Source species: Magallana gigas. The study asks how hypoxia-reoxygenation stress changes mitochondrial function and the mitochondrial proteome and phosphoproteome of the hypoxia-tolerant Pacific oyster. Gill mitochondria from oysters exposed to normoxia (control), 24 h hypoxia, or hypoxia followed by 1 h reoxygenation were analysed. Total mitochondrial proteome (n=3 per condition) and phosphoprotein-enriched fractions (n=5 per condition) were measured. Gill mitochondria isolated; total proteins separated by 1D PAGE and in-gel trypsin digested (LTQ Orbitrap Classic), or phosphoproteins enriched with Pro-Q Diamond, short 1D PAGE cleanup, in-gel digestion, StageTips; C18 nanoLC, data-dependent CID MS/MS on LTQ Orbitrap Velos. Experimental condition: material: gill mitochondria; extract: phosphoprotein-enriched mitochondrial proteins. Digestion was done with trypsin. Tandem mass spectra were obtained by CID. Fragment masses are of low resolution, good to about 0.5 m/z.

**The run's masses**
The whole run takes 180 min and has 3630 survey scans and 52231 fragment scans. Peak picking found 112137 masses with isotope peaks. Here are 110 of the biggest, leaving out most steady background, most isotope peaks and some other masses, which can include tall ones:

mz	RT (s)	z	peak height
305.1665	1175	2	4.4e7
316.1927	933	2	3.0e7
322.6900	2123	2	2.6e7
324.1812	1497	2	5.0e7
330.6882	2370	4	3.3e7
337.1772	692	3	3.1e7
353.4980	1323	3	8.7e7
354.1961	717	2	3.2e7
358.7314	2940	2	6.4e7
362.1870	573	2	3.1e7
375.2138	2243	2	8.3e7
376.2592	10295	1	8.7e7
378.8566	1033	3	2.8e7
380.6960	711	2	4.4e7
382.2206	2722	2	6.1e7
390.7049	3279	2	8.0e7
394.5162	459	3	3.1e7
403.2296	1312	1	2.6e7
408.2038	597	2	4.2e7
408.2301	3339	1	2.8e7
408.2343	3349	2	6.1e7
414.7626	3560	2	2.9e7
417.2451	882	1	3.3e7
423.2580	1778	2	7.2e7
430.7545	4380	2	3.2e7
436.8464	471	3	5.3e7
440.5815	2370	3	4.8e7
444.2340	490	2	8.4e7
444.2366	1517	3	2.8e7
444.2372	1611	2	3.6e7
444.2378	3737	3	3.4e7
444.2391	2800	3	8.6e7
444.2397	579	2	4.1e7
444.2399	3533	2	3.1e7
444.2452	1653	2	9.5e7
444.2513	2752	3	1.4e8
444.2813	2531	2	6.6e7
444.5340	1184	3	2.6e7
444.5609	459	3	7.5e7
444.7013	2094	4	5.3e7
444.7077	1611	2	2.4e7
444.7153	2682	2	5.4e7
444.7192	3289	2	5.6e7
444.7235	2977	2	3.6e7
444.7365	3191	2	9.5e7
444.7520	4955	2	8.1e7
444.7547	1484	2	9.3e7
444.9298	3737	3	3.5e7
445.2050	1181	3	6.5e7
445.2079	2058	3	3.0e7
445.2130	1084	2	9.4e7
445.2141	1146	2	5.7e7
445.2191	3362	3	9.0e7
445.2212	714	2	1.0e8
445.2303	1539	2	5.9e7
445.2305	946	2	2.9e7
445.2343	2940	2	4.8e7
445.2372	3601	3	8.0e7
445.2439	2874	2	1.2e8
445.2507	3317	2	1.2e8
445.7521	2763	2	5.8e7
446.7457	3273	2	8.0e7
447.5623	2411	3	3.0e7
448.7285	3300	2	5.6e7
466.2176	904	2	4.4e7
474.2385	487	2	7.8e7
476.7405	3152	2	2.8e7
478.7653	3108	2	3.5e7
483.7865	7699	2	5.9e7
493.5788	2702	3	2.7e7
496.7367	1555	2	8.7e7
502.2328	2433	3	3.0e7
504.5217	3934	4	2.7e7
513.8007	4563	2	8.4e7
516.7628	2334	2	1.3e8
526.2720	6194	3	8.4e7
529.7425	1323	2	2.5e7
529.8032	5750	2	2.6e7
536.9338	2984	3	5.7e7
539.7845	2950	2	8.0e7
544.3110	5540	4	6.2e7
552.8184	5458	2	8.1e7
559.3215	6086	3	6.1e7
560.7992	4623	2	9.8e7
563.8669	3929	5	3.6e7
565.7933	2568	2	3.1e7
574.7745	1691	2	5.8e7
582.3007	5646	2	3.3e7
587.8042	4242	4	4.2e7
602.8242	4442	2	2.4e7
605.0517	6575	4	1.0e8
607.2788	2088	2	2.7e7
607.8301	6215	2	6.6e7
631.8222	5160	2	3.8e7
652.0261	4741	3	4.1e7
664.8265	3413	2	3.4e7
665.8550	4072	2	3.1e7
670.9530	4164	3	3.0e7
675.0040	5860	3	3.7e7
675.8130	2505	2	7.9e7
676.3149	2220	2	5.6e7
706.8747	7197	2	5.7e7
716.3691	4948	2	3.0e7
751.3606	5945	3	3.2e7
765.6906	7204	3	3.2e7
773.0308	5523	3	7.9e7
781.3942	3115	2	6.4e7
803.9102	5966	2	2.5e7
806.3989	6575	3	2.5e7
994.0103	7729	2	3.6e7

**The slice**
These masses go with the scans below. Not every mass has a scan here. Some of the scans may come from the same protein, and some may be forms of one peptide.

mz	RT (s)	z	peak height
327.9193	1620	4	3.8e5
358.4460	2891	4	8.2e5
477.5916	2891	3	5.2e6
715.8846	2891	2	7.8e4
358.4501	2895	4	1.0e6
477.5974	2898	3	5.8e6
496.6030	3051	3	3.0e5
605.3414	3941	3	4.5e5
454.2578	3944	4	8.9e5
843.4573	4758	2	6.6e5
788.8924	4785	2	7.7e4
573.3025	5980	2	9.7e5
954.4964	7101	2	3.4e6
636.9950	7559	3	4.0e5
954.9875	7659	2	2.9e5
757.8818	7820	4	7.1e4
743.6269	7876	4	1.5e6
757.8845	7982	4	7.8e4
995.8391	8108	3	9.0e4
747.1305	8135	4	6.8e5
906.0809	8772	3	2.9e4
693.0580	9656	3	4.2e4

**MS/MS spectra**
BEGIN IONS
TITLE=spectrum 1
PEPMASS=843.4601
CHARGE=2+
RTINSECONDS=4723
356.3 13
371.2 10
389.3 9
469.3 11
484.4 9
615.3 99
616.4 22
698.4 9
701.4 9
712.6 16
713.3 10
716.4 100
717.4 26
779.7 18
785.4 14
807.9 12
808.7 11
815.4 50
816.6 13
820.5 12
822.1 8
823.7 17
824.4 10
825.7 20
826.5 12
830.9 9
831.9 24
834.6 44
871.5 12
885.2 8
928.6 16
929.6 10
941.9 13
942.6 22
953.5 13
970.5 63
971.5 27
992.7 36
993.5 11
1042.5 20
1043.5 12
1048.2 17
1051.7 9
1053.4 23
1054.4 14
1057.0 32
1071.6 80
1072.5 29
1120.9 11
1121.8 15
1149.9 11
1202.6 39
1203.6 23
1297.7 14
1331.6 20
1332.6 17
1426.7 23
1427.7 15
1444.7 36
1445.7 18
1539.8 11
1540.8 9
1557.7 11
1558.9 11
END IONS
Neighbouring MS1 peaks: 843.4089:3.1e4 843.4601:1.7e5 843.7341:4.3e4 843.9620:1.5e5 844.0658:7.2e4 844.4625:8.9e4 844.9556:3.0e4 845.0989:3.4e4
Peak identities: 389.3 y3, 615.3 y5, 716.4 y6, 815.4 y7, 928.6 y8, 1042.5 y9, 1202.6 y10, 1331.6 y11, 1444.7 y12, 1557.7 y13, 779.7 y13(2+), 484.4 b4, 871.5 b7, 970.5 b8, 1071.6 b9, 1297.7 b11, 1426.7 b12, 1539.8 b13, 371.2 y3-H2O, 953.5 b8-NH3, 834.6 precursor-H2O(2+), 616.4 y5 M+1, 717.4 y6 M+1, 816.6 y7 M+1, 929.6 y8 M+1, 971.5 b8 M+1, 1043.5 y9 M+1, 1072.5 b9 M+1, 1203.6 y10 M+1, 1332.6 y11 M+1, 1445.7 y12 M+1, 1558.9 y13 M+1
Match: KILEC[+57.0215]NLVTPEELK
How sure: 0.99
Next best: -

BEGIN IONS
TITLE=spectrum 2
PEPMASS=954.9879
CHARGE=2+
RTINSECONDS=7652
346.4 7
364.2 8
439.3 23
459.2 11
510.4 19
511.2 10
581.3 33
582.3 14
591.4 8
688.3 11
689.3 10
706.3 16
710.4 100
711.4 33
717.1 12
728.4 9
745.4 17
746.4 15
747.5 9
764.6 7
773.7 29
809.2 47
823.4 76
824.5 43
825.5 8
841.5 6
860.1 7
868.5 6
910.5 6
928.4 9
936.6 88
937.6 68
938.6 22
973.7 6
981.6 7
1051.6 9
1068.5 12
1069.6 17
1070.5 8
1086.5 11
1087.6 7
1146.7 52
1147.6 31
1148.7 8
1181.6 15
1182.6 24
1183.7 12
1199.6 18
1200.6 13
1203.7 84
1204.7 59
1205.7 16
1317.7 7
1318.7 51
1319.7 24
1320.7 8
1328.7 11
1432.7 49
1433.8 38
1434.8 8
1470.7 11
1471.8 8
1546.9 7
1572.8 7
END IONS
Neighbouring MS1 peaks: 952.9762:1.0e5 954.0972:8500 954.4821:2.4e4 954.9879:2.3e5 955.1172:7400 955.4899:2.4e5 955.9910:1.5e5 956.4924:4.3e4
Peak identities: 439.3 y3, 510.4 y4, 581.3 y5, 710.4 y6, 823.4 y7, 936.6 y8, 1146.7 y10, 1203.7 y11, 1318.7 y12, 1432.7 y13, 717.1 y13(2+), 773.7 y14(2+), 809.2 y15(2+), 364.2 b3, 591.4 b5, 706.3 b6, 973.7 b9, 1086.5 b10, 1199.6 b11, 1328.7 b12, 1470.7 b14, 764.6 y14-H2O(2+), 346.4 b3-H2O, 459.2 b4-H2O, 688.3 b6-H2O, 745.4 b7-H2O, 1068.5 b10-H2O, 1069.6 b10-NH3, 1181.6 b11-H2O, 1182.6 b11-NH3, 582.3 y5 M+1, 711.4 y6 M+1, 824.5 y7 M+1, 937.6 y8 M+1, 1070.5 b10-NH3 M+1, 1087.6 b10 M+1, 1147.6 y10 M+1, 1183.7 b11-NH3 M+1, 1200.6 b11 M+1, 1204.7 y11 M+1, 1319.7 y12 M+1, 1433.8 y13 M+1, 1471.8 b14 M+1
Match: EYALNN[+0.9840]GPILIEAATYR
How sure: 0.95
Next best: -

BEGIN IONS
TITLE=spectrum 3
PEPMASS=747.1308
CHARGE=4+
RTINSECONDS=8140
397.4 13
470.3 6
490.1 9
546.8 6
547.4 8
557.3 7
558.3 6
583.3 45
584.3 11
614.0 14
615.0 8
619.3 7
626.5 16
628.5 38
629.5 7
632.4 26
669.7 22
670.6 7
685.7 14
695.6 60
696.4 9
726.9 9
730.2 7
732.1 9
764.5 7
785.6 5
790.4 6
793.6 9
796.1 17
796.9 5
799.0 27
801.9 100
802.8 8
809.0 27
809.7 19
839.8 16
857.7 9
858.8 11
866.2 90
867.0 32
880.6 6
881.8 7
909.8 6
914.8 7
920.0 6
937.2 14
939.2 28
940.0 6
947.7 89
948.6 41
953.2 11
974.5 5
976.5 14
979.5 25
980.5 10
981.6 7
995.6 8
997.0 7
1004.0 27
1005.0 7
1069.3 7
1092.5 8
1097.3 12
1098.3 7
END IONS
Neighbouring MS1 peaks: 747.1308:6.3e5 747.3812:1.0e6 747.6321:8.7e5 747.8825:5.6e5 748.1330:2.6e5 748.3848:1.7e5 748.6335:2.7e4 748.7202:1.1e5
Peak identities: 764.5 y6, 976.5 y8, 557.3 y9(2+), 614.0 y10(2+), 695.6 y11(2+), 809.0 y13(2+), 866.2 y14(2+), 947.7 y15(2+), 1004.0 y16(2+), 1097.3 y18(2+), 801.9 y20(3+), 470.3 b4, 583.3 b5, 793.6 b7, 397.4 b7(2+), 979.5 b9, 1092.5 b10, 546.8 b10(2+), 628.5 b11(2+), 685.7 b12(2+), 799.0 b14(2+), 880.6 b15(2+), 937.2 b16(2+), 584.3 b5 M+1, 980.5 b9 M+1
Match: KDPEIPLGELYNNIYIHPDPD[+14.0157]YTVR
How sure: 0.65
Next best: KDPEIPLGELYNNIYIHPD[+14.0157]PDYTVR (prob. 0.20)
Positional isomers that this scan does not fully resolve.

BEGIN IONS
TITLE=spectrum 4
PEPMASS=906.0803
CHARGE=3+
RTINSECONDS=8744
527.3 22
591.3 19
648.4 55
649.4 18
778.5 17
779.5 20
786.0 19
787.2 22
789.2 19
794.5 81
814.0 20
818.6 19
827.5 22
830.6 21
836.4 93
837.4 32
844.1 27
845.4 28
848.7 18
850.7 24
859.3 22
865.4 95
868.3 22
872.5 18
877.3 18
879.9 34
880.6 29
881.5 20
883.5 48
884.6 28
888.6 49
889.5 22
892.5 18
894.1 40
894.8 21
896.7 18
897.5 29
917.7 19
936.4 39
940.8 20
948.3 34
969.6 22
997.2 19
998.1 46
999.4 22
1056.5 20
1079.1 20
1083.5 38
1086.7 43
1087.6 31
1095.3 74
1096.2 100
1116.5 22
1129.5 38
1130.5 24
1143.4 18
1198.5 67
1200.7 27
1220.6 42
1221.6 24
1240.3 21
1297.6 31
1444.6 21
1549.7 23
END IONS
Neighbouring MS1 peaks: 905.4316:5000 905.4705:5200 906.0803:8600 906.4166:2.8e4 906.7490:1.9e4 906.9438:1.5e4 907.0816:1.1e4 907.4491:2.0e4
Peak identities: 591.3 y5, 648.4 y6, 779.5 y7, 836.4 y8, 999.4 y9, 1056.5 y10, 787.2 y14(2+), 1095.3 y19(2+), 527.3 b4, 897.5 b7, 859.3 b14(2+), 969.6 b16(2+), 778.5 y14-H2O(2+), 850.7 b14-H2O(2+), 649.4 y6 M+1, 837.4 y8 M+1
Match: LWNLPC[+71.0371]VFVC[+57.0215]ENNGYGMGTSVER
How sure: 0.35
Next best: -

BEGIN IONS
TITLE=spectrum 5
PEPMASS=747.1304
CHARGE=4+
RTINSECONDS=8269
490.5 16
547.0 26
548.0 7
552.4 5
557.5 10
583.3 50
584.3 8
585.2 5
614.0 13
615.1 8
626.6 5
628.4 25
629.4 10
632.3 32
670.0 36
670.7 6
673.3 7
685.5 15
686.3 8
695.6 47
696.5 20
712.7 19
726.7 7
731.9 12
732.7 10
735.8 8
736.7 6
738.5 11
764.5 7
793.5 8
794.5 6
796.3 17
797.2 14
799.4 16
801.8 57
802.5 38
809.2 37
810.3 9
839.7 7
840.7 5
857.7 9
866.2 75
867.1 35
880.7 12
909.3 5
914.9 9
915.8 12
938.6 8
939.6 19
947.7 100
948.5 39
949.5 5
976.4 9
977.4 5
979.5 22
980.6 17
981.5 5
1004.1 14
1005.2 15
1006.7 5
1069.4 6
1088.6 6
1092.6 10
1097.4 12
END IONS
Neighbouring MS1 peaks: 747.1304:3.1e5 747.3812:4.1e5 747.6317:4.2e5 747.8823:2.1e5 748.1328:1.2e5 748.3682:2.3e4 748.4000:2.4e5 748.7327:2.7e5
Peak identities: 764.5 y6, 976.4 y8, 557.5 y9(2+), 614.0 y10(2+), 695.6 y11(2+), 809.2 y13(2+), 866.2 y14(2+), 947.7 y15(2+), 632.3 y15(3+), 1004.1 y16(2+), 670.0 y16(3+), 1097.4 y18(2+), 731.9 y18(3+), 801.8 y20(3+), 583.3 b5, 793.5 b7, 979.5 b9, 490.5 b9(2+), 1092.6 b10, 547.0 b10(2+), 628.4 b11(2+), 685.5 b12(2+), 880.7 b15(2+), 584.3 b5 M+1, 977.4 y8 M+1, 980.6 b9 M+1
Match: KDPEIPLGELYNNIYIHPDPD[+14.0157]YTVR
How sure: 0.55
Next best: KDPEIPLGELYNNIYIHPD[+14.0157]PDYTVR (prob. 0.20); KDPEIPLGELYNNIYIHPDPDYTVR[+14.0157] (prob. 0.15)
Positional isomers that this scan does not fully resolve.

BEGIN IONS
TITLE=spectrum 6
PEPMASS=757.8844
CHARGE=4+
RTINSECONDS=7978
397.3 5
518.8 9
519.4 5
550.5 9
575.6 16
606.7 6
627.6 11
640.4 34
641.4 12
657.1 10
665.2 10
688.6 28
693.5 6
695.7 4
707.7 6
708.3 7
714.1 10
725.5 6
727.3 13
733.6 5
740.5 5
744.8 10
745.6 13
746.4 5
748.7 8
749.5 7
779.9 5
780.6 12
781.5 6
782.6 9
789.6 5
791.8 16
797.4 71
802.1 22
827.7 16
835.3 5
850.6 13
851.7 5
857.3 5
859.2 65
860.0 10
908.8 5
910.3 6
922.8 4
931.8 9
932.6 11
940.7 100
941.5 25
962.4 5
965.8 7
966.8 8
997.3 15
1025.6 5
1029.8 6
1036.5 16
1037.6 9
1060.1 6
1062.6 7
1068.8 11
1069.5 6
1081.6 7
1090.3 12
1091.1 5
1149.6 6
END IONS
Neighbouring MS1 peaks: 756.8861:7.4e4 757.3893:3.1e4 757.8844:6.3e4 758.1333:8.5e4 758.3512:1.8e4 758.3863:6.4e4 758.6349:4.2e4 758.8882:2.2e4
Peak identities: 962.4 y8, 550.5 y9(2+), 688.6 y11(2+), 744.8 y12(2+), 802.1 y13(2+), 859.2 y14(2+), 940.7 y15(2+), 627.6 y15(3+), 997.3 y16(2+), 665.2 y16(3+), 1090.3 y18(2+), 727.3 y18(3+), 797.4 y20(3+), 640.4 b5, 850.6 b7, 1036.5 b9, 518.8 b9(2+), 1149.6 b10, 575.6 b10(2+), 657.1 b11(2+), 714.1 b12(2+), 827.7 b14(2+), 965.8 b16(2+), 641.4 b5 M+1, 851.7 b7 M+1, 1037.6 b9 M+1
Match: [+57.0215]-KDPEIPLGELYNNIYIHPDPDYTVR
How sure: 0.25
Next best: KD[+57.0215]PEIPLGELYNNIYIHPDPDYTVR (prob. 0.15); K[+57.0215]DPEIPLGELYNNIYIHPDPDYTVR (prob. 0.10); KDPE[+57.0215]IPLGELYNNIYIHPDPDYTVR (prob. 0.10)
Positional isomers that this scan does not fully resolve.

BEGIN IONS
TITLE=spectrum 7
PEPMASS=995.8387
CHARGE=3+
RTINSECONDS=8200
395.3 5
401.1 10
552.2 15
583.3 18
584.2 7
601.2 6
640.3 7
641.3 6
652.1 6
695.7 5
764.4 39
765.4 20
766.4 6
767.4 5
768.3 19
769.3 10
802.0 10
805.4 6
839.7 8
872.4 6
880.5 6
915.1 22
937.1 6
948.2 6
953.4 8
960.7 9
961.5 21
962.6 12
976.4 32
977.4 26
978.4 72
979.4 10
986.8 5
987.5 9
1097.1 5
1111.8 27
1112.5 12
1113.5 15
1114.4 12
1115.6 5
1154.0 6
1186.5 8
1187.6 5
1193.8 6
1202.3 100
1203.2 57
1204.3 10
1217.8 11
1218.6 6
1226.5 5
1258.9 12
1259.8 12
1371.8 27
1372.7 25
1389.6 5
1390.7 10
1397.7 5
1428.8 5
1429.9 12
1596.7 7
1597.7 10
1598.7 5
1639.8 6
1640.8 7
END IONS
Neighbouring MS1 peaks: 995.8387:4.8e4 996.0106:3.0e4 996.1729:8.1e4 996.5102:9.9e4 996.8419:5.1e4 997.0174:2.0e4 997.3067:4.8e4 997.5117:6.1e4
Peak identities: 552.2 y4, 764.4 y6, 976.4 y8, 1113.5 y9, 1226.5 y10, 1389.6 y11, 1097.1 y18(2+), 1154.0 y19(2+), 1202.3 y20(2+), 802.0 y20(3+), 1258.9 y21(2+), 1371.8 y23(2+), 915.1 y23(3+), 583.3 b5, 1596.7 b14, 880.5 b15(2+), 937.1 b16(2+), 1111.8 b19(2+), 1217.8 b21(2+), 961.5 b9-H2O, 584.2 b5 M+1, 765.4 y6 M+1, 962.6 b9-H2O M+1, 1114.4 y9 M+1
Match: KDPEIPLGELYNNIYIHPDPDYTVR[+14.0157]
How sure: 0.50
Next best: KDPEIPLGELYNNIYIHPDPD[+14.0157]YTVR (prob. 0.35)
Positional isomers that this scan does not fully resolve.

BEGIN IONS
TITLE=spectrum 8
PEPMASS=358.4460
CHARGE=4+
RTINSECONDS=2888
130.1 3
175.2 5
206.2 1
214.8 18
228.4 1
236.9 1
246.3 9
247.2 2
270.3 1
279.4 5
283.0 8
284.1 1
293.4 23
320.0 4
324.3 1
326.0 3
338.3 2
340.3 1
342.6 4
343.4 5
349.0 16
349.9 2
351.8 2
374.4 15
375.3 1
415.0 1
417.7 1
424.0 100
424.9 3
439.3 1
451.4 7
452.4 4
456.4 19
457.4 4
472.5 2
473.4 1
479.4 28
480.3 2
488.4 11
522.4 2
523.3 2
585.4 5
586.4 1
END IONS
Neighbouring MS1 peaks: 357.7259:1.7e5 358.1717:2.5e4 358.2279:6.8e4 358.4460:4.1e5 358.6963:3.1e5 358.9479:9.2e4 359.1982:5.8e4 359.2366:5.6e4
Peak identities: 374.4 y6(2+), 424.0 y7(2+), 488.4 y8(2+), 343.4 b3, 456.4 b4, 293.4 b5(2+), 130.1 y1-NH3, 479.4 y8-H2O(2+), 457.4 b4 M+1
Match: KVDIEVDKEIDK
How sure: 0.90
Next best: -

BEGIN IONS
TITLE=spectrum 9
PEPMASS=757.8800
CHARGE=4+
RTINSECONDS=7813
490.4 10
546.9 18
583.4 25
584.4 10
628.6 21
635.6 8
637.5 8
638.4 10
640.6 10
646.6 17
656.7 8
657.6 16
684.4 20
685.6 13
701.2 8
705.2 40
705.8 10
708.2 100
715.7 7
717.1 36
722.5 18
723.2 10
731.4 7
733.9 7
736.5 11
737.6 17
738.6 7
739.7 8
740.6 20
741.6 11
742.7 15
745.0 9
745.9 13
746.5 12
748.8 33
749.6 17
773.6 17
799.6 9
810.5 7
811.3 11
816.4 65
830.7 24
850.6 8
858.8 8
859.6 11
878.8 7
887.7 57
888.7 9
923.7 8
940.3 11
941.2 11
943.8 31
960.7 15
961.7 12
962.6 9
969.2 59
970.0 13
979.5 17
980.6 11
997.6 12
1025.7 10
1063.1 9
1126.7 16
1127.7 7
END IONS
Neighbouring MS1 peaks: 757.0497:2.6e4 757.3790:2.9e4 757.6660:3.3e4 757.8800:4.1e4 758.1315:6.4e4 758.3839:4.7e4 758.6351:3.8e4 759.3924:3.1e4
Peak identities: 717.1 y11(2+), 773.6 y12(2+), 830.7 y13(2+), 887.7 y14(2+), 969.2 y15(2+), 816.4 y20(3+), 583.4 b5, 850.6 b8, 979.5 b9, 490.4 b9(2+), 546.9 b10(2+), 742.7 b13(2+), 584.4 b5 M+1, 980.6 b9 M+1
Match: KDPEIPLGELYNNIYIH[+57.0215]PDPDYTVR
How sure: 0.30
Next best: -

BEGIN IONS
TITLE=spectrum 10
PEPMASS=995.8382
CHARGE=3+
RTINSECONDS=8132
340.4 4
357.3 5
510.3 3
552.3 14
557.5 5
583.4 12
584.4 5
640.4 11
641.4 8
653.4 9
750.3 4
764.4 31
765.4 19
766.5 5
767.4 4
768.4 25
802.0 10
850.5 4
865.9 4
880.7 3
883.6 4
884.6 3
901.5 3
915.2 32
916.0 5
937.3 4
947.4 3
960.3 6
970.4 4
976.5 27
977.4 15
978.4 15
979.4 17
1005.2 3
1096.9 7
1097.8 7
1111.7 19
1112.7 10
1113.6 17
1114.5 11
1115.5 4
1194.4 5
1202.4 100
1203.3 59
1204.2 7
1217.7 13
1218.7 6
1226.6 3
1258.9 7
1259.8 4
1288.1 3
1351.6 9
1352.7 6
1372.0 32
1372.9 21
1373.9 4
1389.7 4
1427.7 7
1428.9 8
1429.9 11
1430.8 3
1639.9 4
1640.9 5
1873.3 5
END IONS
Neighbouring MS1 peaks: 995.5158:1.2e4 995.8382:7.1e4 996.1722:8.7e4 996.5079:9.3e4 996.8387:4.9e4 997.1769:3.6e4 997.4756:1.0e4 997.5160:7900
Peak identities: 552.3 y4, 764.4 y6, 976.5 y8, 1113.6 y9, 557.5 y9(2+), 1226.6 y10, 1389.7 y11, 865.9 y14(2+), 947.4 y15(2+), 1096.9 y18(2+), 1202.4 y20(2+), 802.0 y20(3+), 1258.9 y21(2+), 1372.0 y23(2+), 915.2 y23(3+), 583.4 b5, 850.5 b8, 979.4 b9, 880.7 b15(2+), 1111.7 b19(2+), 1217.7 b21(2+), 1351.6 b12-H2O, 584.4 b5 M+1, 765.4 y6 M+1, 977.4 y8 M+1, 1114.5 y9 M+1
Match: KDPEIPLGELYNNIYIHPDPDYTVR[+14.0157]
How sure: 0.60
Next best: KDPEIPLGELYNNIYIHPDPD[+14.0157]YTVR (prob. 0.20)
Positional isomers that this scan does not fully resolve.

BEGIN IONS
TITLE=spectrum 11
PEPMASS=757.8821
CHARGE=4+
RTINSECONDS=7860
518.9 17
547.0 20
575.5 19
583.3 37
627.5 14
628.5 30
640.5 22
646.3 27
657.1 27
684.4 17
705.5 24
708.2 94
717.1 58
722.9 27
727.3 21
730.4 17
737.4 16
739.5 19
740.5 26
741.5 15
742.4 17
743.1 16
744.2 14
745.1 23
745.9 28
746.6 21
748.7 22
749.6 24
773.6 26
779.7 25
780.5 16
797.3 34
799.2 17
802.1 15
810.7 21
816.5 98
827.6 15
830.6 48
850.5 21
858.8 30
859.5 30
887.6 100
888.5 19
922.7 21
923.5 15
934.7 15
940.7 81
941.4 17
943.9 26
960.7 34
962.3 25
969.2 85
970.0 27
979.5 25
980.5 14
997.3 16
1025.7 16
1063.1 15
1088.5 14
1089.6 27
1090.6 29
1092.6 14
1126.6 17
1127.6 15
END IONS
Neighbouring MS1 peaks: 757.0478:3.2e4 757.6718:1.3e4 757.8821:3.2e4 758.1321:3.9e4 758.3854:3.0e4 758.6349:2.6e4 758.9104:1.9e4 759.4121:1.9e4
Peak identities: 962.3 y8, 717.1 y11(2+), 773.6 y12(2+), 830.6 y13(2+), 887.6 y14(2+), 969.2 y15(2+), 816.5 y20(3+), 583.3 b5, 850.5 b8, 979.5 b9, 1092.6 b10, 547.0 b10(2+), 628.5 b11(2+), 742.4 b13(2+), 799.2 b14(2+), 980.5 b9 M+1
Match: KDPEIPLGELYNNIYIH[+57.0215]PDPDYTVR
How sure: 0.30
Next best: -

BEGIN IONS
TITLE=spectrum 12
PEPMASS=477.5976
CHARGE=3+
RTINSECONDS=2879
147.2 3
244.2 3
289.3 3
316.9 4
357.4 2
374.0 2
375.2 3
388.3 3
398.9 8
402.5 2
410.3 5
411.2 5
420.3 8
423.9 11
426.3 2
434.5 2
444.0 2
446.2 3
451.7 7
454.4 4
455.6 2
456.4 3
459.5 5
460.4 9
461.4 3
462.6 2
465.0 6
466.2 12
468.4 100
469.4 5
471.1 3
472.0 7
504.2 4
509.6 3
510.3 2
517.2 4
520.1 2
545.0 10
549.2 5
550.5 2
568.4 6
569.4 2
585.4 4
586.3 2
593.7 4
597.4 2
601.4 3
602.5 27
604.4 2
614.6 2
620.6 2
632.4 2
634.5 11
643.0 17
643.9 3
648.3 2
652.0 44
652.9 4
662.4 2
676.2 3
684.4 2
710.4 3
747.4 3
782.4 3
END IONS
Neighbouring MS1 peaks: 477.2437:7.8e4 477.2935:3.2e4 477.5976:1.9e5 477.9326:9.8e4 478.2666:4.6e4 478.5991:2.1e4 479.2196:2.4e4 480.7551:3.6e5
Peak identities: 147.2 y1, 375.2 y3, 504.2 y4, 632.4 y5, 747.4 y6, 423.9 y7(2+), 545.0 y9(2+), 602.5 y10(2+), 652.0 y11(2+), 456.4 b4, 684.4 b6, 643.0 b11(2+) or y11-H2O(2+)
Match: KVDIEVDKEIDK
How sure: 0.99
Next best: -

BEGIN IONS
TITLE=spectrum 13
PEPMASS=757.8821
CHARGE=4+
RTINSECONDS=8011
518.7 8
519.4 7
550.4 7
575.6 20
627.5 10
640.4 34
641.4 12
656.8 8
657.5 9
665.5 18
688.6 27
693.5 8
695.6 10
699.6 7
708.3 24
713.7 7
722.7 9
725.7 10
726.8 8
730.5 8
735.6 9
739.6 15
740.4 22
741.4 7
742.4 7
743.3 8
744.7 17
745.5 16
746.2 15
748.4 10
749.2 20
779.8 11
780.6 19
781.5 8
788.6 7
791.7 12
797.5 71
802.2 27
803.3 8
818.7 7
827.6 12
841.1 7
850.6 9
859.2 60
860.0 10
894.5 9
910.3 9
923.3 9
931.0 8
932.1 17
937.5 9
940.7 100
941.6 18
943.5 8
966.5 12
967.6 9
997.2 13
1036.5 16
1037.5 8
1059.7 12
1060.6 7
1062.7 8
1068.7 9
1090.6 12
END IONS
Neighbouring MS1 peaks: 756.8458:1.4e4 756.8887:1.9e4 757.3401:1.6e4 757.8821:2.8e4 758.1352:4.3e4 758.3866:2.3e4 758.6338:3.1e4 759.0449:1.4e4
Peak identities: 550.4 y9(2+), 802.2 y13(2+), 859.2 y14(2+), 940.7 y15(2+), 997.2 y16(2+), 797.5 y20(3+), 640.4 b5, 850.6 b7, 1036.5 b9, 656.8 b11(2+), 827.6 b14(2+), 641.4 b5 M+1, 1037.5 b9 M+1
Match: [+57.0215]-KDPEIPLGELYNNIYIHPDPDYTVR
How sure: 0.15
Next best: KD[+57.0215]PEIPLGELYNNIYIHPDPDYTVR (prob. 0.05); K[+57.0215]DPEIPLGELYNNIYIHPDPDYTVR (prob. 0.05); KDPE[+57.0215]IPLGELYNNIYIHPDPDYTVR (prob. 0.05)
Positional isomers that this scan does not fully resolve.

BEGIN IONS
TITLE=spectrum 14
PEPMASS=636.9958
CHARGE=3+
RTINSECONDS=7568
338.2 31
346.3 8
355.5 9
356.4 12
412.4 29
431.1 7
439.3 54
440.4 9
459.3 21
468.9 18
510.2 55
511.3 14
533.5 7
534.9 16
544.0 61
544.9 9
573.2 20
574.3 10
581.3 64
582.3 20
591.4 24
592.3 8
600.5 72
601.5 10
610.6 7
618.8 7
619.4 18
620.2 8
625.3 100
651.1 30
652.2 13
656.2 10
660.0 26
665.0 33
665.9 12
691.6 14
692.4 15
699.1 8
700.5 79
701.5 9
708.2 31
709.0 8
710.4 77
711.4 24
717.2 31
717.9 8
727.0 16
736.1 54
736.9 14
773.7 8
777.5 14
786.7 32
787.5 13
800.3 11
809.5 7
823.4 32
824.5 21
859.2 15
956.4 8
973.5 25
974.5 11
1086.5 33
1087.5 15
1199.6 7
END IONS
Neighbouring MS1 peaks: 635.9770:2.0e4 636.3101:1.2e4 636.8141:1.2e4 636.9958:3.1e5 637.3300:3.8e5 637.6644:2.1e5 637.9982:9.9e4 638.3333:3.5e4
The same neutral mass as scan 2, at another charge. Recurring here: that scan's b11, y3, y4, y5, y6, y7, y13(2+) and y14(2+).
Peak identities: 338.2 y2, 439.3 y3, 510.2 y4, 581.3 y5, 710.4 y6, 823.4 y7, 412.4 y7(2+), 468.9 y8(2+), 660.0 y12(2+), 717.2 y13(2+), 773.7 y14(2+), 431.1 b8(2+), 973.5 b9, 1086.5 b10, 544.0 b10(2+), 1199.6 b11, 600.5 b11(2+), 665.0 b12(2+), 700.5 b13(2+), 736.1 b14(2+), 786.7 b15(2+), 459.3 b4-H2O, 534.9 b10-H2O(2+), 727.0 b14-H2O(2+), 777.5 b15-H2O(2+), 591.4 b5 or b11-H2O(2+), 440.4 y3 M+1, 511.3 y4 M+1, 582.3 y5 M+1, 711.4 y6 M+1, 824.5 y7 M+1, 974.5 b9 M+1, 1087.5 b10 M+1
Match: EYALNN[+0.9840]GPILIEAATYR
How sure: 0.80
Next best: -

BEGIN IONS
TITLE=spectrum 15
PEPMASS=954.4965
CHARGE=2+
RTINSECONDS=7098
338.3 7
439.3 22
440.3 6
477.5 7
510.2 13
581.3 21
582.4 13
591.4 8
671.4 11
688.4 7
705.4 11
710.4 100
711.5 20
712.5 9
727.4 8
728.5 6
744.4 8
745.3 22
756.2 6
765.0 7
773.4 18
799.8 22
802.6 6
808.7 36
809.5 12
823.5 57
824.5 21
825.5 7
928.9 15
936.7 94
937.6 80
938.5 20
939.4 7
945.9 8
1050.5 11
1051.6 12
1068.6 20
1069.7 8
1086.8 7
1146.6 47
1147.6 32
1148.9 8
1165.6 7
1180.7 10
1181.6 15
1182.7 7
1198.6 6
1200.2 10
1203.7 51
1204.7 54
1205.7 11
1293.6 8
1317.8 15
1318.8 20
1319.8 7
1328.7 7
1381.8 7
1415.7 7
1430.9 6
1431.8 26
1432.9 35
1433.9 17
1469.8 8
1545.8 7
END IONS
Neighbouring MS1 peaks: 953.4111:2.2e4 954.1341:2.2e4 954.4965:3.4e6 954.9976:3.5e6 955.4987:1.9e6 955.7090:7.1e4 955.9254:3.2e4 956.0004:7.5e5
Against scan 2, this peptide measures about 0.98 Da lighter. Shared peaks include scan 2's y3, y4, y5, y6, y7, y8, y10 and y11.
Peak identities: 338.3 y2, 439.3 y3, 510.2 y4, 581.3 y5, 710.4 y6, 823.5 y7, 936.7 y8, 1146.6 y10, 1203.7 y11, 1317.8 y12, 1431.8 y13, 808.7 y15(2+), 591.4 b5, 705.4 b6, 1198.6 b11, 1469.8 b14, 688.4 b6-NH3, 744.4 b7-H2O, 745.3 b7-NH3, 1068.6 b10-NH3, 1180.7 b11-H2O, 1181.6 b11-NH3, 1381.8 b13-NH3, 945.9 precursor-H2O(2+), 440.3 y3 M+1, 711.5 y6 M+1, 824.5 y7 M+1, 1069.7 b10-NH3 M+1, 1147.6 y10 M+1, 1182.7 b11-NH3 M+1
Match: EYALNNGPILIEAATYR
How sure: 0.99
Next best: -

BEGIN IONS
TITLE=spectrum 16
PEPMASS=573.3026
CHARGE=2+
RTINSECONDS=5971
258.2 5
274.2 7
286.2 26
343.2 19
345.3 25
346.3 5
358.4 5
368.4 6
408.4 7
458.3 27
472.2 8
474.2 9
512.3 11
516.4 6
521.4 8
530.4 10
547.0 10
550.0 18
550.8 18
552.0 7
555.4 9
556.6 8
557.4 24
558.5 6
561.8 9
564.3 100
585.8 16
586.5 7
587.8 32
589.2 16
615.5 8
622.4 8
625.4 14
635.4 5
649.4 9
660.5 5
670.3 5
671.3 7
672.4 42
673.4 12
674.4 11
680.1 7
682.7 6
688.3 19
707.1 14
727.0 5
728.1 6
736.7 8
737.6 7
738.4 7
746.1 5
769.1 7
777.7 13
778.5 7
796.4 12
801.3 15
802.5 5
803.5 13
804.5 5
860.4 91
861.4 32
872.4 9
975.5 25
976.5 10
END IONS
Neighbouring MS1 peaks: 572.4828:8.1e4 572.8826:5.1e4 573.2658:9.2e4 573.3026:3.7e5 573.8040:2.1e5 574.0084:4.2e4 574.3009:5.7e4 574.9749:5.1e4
Peak identities: 274.2 y2, 345.3 y3, 458.3 y4, 557.4 y5, 672.4 y6, 803.5 y7, 860.4 y8, 975.5 y9, 286.2 b2, 343.2 b3, 474.2 b4, 589.2 b5, 688.3 b6, 801.3 b7, 872.4 b8, 670.3 b6-H2O, 258.2 a2, 564.3 precursor-H2O(2+), 558.5 y5 M+1, 673.4 y6 M+1, 802.5 b7 M+1, 804.5 y7 M+1, 861.4 y8 M+1, 976.5 y9 M+1
Match: [+57.0215]-IDGMDVLAVR
How sure: 0.75
Next best: -

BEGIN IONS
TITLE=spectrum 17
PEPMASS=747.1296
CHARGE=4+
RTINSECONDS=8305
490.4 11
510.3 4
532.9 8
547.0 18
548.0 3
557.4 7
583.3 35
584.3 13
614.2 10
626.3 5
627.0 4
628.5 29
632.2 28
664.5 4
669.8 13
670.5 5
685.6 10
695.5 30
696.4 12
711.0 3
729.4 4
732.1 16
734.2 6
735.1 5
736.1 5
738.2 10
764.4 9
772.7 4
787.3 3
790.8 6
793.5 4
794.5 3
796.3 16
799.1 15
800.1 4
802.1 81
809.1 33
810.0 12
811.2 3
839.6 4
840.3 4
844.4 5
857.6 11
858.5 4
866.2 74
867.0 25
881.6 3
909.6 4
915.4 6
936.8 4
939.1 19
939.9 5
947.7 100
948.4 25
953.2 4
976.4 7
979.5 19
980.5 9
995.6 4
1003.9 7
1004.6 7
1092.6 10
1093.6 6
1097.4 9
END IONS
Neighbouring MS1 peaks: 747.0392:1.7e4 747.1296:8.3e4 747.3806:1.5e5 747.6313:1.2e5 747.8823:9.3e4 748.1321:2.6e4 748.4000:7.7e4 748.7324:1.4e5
Peak identities: none made
Match: unknown

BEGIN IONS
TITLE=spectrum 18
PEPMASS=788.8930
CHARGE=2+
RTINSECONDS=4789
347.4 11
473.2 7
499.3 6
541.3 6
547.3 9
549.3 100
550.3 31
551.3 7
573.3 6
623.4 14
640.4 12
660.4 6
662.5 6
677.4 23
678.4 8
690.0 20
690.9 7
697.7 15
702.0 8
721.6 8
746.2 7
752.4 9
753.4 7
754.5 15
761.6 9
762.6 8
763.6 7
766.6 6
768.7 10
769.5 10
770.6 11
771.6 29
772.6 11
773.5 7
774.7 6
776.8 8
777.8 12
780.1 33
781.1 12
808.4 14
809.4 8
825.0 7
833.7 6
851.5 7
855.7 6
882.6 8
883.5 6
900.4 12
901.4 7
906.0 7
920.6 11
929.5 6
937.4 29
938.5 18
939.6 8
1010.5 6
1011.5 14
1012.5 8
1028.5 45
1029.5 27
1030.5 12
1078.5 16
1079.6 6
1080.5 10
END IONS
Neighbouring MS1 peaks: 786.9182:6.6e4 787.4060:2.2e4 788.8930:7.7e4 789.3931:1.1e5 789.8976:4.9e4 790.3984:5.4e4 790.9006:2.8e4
Peak identities: 549.3 y4, 677.4 y5, 808.4 y6, 937.4 y7, 690.0 y11(2+), 640.4 b6, 900.4 b8, 1028.5 b9, 660.4 y5-NH3, 623.4 b6-NH3, 752.4 b7-NH3, 1010.5 b9-H2O, 1011.5 b9-NH3, 499.3 a5, 780.1 precursor-H2O(2+), 550.3 y4 M+1, 678.4 y5 M+1, 809.4 y6 M+1, 901.4 b8 M+1, 938.5 y7 M+1, 1012.5 b9-NH3 M+1, 1029.5 b9 M+1
Match: VVVDNIEMQPYNR
How sure: 0.90
Next best: -

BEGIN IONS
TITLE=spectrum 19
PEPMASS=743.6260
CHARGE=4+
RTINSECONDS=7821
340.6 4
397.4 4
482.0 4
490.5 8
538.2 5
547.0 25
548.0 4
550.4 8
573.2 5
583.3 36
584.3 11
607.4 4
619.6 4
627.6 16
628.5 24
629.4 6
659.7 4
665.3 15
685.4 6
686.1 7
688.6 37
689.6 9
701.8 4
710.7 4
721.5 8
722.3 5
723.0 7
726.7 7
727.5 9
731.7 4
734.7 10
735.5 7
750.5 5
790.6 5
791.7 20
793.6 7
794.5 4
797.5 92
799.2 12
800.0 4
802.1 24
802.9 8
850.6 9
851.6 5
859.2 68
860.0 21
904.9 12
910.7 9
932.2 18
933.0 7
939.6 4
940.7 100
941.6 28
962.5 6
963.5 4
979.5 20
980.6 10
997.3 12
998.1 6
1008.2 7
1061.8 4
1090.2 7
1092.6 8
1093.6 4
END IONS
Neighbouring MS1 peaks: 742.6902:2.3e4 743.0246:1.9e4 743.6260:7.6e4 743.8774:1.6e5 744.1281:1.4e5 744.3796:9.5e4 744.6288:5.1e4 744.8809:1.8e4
Peak identities: 538.2 y4, 750.5 y6, 550.4 y9(2+), 688.6 y11(2+), 802.1 y13(2+), 859.2 y14(2+), 940.7 y15(2+), 627.6 y15(3+), 1090.2 y18(2+), 797.5 y20(3+), 583.3 b5, 850.6 b8, 979.5 b9, 1092.6 b10, 547.0 b10(2+), 628.5 b11(2+), 685.4 b12(2+), 799.2 b14(2+), 997.3 y16(2+) or b17-NH3(2+), 584.3 b5 M+1, 851.6 b8 M+1, 980.6 b9 M+1, 1093.6 b10 M+1
Match: KDPEIPLGELYNNIYIHPDPDYTVR
How sure: 0.99
Next best: -

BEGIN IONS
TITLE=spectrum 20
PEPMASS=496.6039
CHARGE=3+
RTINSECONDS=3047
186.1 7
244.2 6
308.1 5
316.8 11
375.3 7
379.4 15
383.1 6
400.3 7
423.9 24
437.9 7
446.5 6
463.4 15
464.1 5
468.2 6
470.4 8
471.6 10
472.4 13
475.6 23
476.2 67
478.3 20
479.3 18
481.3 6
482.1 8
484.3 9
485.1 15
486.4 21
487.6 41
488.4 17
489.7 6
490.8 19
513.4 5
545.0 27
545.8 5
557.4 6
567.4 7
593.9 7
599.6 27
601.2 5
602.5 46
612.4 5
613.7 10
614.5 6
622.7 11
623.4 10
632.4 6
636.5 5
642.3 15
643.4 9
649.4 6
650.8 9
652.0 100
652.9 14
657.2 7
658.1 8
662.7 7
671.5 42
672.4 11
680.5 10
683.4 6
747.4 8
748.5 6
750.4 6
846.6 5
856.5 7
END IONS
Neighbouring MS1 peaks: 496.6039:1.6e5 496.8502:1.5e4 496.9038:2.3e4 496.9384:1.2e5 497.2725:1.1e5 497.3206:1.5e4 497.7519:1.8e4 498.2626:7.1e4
Compared with scan 12, the neutral mass is about 57.02 Da heavier. The peaks in common include that scan's y3, y5, y6, y7(2+), y9(2+), y10(2+) and y11(2+). Shifted by that mass: that scan's b4 to 513.4.
Peak identities: 375.3 y3, 632.4 y5, 316.8 y5(2+), 747.4 y6, 846.6 y7, 423.9 y7(2+), 545.0 y9(2+), 602.5 y10(2+), 652.0 y11(2+), 186.1 b1, 400.3 b3, 513.4 b4, 642.3 b5, 856.5 b7, 557.4 b9(2+), 671.5 b11(2+), 490.8 precursor-H2O(3+)
Match: [+57.0215]-KVDIEVDKEIDK
How sure: 0.70
Next best: K[+57.0215]VDIEVDKEIDK (prob. 0.15)
Positional isomers that this scan does not fully resolve.

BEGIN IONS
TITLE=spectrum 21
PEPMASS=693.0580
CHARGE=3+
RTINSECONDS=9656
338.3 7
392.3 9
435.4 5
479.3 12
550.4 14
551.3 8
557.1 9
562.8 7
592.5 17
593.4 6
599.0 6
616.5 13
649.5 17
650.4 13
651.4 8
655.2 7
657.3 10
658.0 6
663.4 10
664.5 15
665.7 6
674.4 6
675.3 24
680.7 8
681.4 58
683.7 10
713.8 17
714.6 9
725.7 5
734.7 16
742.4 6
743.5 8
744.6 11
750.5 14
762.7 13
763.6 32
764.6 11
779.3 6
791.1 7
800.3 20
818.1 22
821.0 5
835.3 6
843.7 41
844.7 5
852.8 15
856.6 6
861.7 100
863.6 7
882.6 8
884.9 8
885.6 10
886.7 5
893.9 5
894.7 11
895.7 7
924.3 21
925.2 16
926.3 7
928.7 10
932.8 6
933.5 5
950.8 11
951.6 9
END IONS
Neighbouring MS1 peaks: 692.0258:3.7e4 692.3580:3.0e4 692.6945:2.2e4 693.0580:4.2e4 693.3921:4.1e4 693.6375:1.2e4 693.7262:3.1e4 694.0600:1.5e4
Peak identities: 392.3 y4, 479.3 y5, 592.5 y6, 663.4 y7, 750.5 y8, 863.6 y9, 763.6 y14(2+), 861.7 y16(2+), 950.8 b8, 664.5 b11(2+), 743.5 b13(2+), 800.3 b14(2+), 843.7 b15(2+), 338.3 b3-H2O, 435.4 b4-H2O, 599.0 b10-H2O(2+), 734.7 b13-H2O(2+), 791.1 b14-H2O(2+), 928.7 b17-H2O(2+), 593.4 y6 M+1, 951.6 b8 M+1
Match: ELIPVVIWTYLSALSTSGK
How sure: 0.99
Next best: -

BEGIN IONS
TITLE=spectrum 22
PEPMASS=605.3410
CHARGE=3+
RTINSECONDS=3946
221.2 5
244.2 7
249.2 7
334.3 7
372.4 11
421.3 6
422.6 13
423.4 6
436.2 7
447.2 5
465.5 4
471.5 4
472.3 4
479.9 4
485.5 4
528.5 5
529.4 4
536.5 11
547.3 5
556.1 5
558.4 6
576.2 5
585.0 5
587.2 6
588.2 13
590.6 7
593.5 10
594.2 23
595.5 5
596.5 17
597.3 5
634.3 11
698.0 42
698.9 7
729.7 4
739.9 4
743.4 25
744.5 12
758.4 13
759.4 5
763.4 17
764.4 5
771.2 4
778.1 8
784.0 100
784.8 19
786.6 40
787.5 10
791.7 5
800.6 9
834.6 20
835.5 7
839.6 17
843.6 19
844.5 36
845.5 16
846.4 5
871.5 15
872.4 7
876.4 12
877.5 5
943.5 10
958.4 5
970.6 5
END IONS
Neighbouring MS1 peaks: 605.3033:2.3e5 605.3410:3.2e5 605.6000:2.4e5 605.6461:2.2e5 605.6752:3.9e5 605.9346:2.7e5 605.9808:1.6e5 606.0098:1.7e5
Relative to scan 1, this peptide measures about 128.10 Da heavier. Recurring here: scan 1's b7 and b8. Moved by the same mass, divided by the ion's charge: that scan's y5 to 743.4 (y6 here), y6 to 844.5 (y7 here), y7 to 943.5 (y8 here), y13(2+) to 843.6 (y14(2+) here).
Peak identities: 743.4 y6, 372.4 y6(2+), 844.5 y7, 422.6 y7(2+), 943.5 y8, 786.6 y13(2+), 843.6 y14(2+), 758.4 b6, 871.5 b7, 970.6 b8, 536.5 b9(2+), 834.6 b14(2+) or y14-H2O(2+), 744.5 y6 M+1, 759.4 b6 M+1, 845.5 y7 M+1, 872.4 b7 M+1
Match: KILEC[+57.0215]NLVTPEELKK
How sure: 0.99
Next best: -

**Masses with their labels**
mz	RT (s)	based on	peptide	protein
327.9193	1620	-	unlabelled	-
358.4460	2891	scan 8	KVDIEVDKEIDK	Pyruvate dehydrogenase E1 component subunit alpha (A0A8W8JG17)
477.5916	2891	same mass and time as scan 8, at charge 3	KVDIEVDKEIDK	Pyruvate dehydrogenase E1 component subunit alpha (A0A8W8JG17)
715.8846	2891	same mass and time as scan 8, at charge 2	KVDIEVDKEIDK	Pyruvate dehydrogenase E1 component subunit alpha (A0A8W8JG17)
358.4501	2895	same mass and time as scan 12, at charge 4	KVDIEVDKEIDK	Pyruvate dehydrogenase E1 component subunit alpha (A0A8W8JG17)
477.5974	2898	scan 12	KVDIEVDKEIDK	Pyruvate dehydrogenase E1 component subunit alpha (A0A8W8JG17)
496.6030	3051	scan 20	[+57.0215]-KVDIEVDKEIDK (site uncertain)	Pyruvate dehydrogenase E1 component subunit alpha (A0A8W8JG17)
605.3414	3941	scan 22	KILEC[+57.0215]NLVTPEELKK	Pyruvate dehydrogenase E1 component subunit alpha (A0A8W8JG17)
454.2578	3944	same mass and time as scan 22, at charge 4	KILEC[+57.0215]NLVTPEELKK	Pyruvate dehydrogenase E1 component subunit alpha (A0A8W8JG17)
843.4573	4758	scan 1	KILEC[+57.0215]NLVTPEELK	Pyruvate dehydrogenase E1 component subunit alpha (A0A8W8JG17)
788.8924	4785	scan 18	VVVDNIEMQPYNR	Hyccin (A0A8W8KP09)
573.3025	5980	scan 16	[+57.0215]-IDGMDVLAVR (uncertain)	Pyruvate dehydrogenase E1 component subunit alpha (A0A8W8JG17), if the peptide is right
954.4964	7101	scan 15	EYALNNGPILIEAATYR	Pyruvate dehydrogenase E1 component subunit alpha (A0A8W8JG17)
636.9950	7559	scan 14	EYALNN[+0.9840]GPILIEAATYR (uncertain)	Pyruvate dehydrogenase E1 component subunit alpha (A0A8W8JG17), if the peptide is right
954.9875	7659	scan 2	EYALNN[+0.9840]GPILIEAATYR	Pyruvate dehydrogenase E1 component subunit alpha (A0A8W8JG17)
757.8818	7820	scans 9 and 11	KDPEIPLGELYNNIYIH[+57.0215]PDPDYTVR (only a guess)	Pyruvate dehydrogenase E1 component subunit alpha (A0A8W8JG17), if the peptide is right
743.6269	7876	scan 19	KDPEIPLGELYNNIYIHPDPDYTVR	Pyruvate dehydrogenase E1 component subunit alpha (A0A8W8JG17)
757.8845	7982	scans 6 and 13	[+57.0215]-KDPEIPLGELYNNIYIHPDPDYTVR (only a guess)	Pyruvate dehydrogenase E1 component subunit alpha (A0A8W8JG17), if the peptide is right
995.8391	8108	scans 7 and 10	KDPEIPLGELYNNIYIHPDPDYTVR[+14.0157] (uncertain)	Pyruvate dehydrogenase E1 component subunit alpha (A0A8W8JG17), if the peptide is right
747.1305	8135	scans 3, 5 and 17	KDPEIPLGELYNNIYIHPDPD[+14.0157]YTVR (site uncertain)	Pyruvate dehydrogenase E1 component subunit alpha (A0A8W8JG17)
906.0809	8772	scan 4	LWNLPC[+71.0371]VFVC[+57.0215]ENNGYGMGTSVER (only a guess)	Pyruvate dehydrogenase E1 component subunit alpha (A0A8W8JG17), if the peptide is right
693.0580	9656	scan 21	ELIPVVIWTYLSALSTSGK	Hyccin (A0A8W8KP09)

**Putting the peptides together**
- Scans 1, 2, 3, 5, 7, 8, 12, 15, 19, 20 and 22: 5 peptides of Pyruvate dehydrogenase E1 component subunit alpha (A0A8W8JG17, Magallana gigas). These scans cover residues 270-286, 321-346 and 353-377 of its 388 residues. Scans 4, 6, 9, 10, 11, 13, 14 and 16 may belong here too.
- Scans 18 and 21: 2 peptides of Hyccin (A0A8W8KP09, Magallana gigas). These scans cover residues 76-94 and 434-446 of its 502 residues.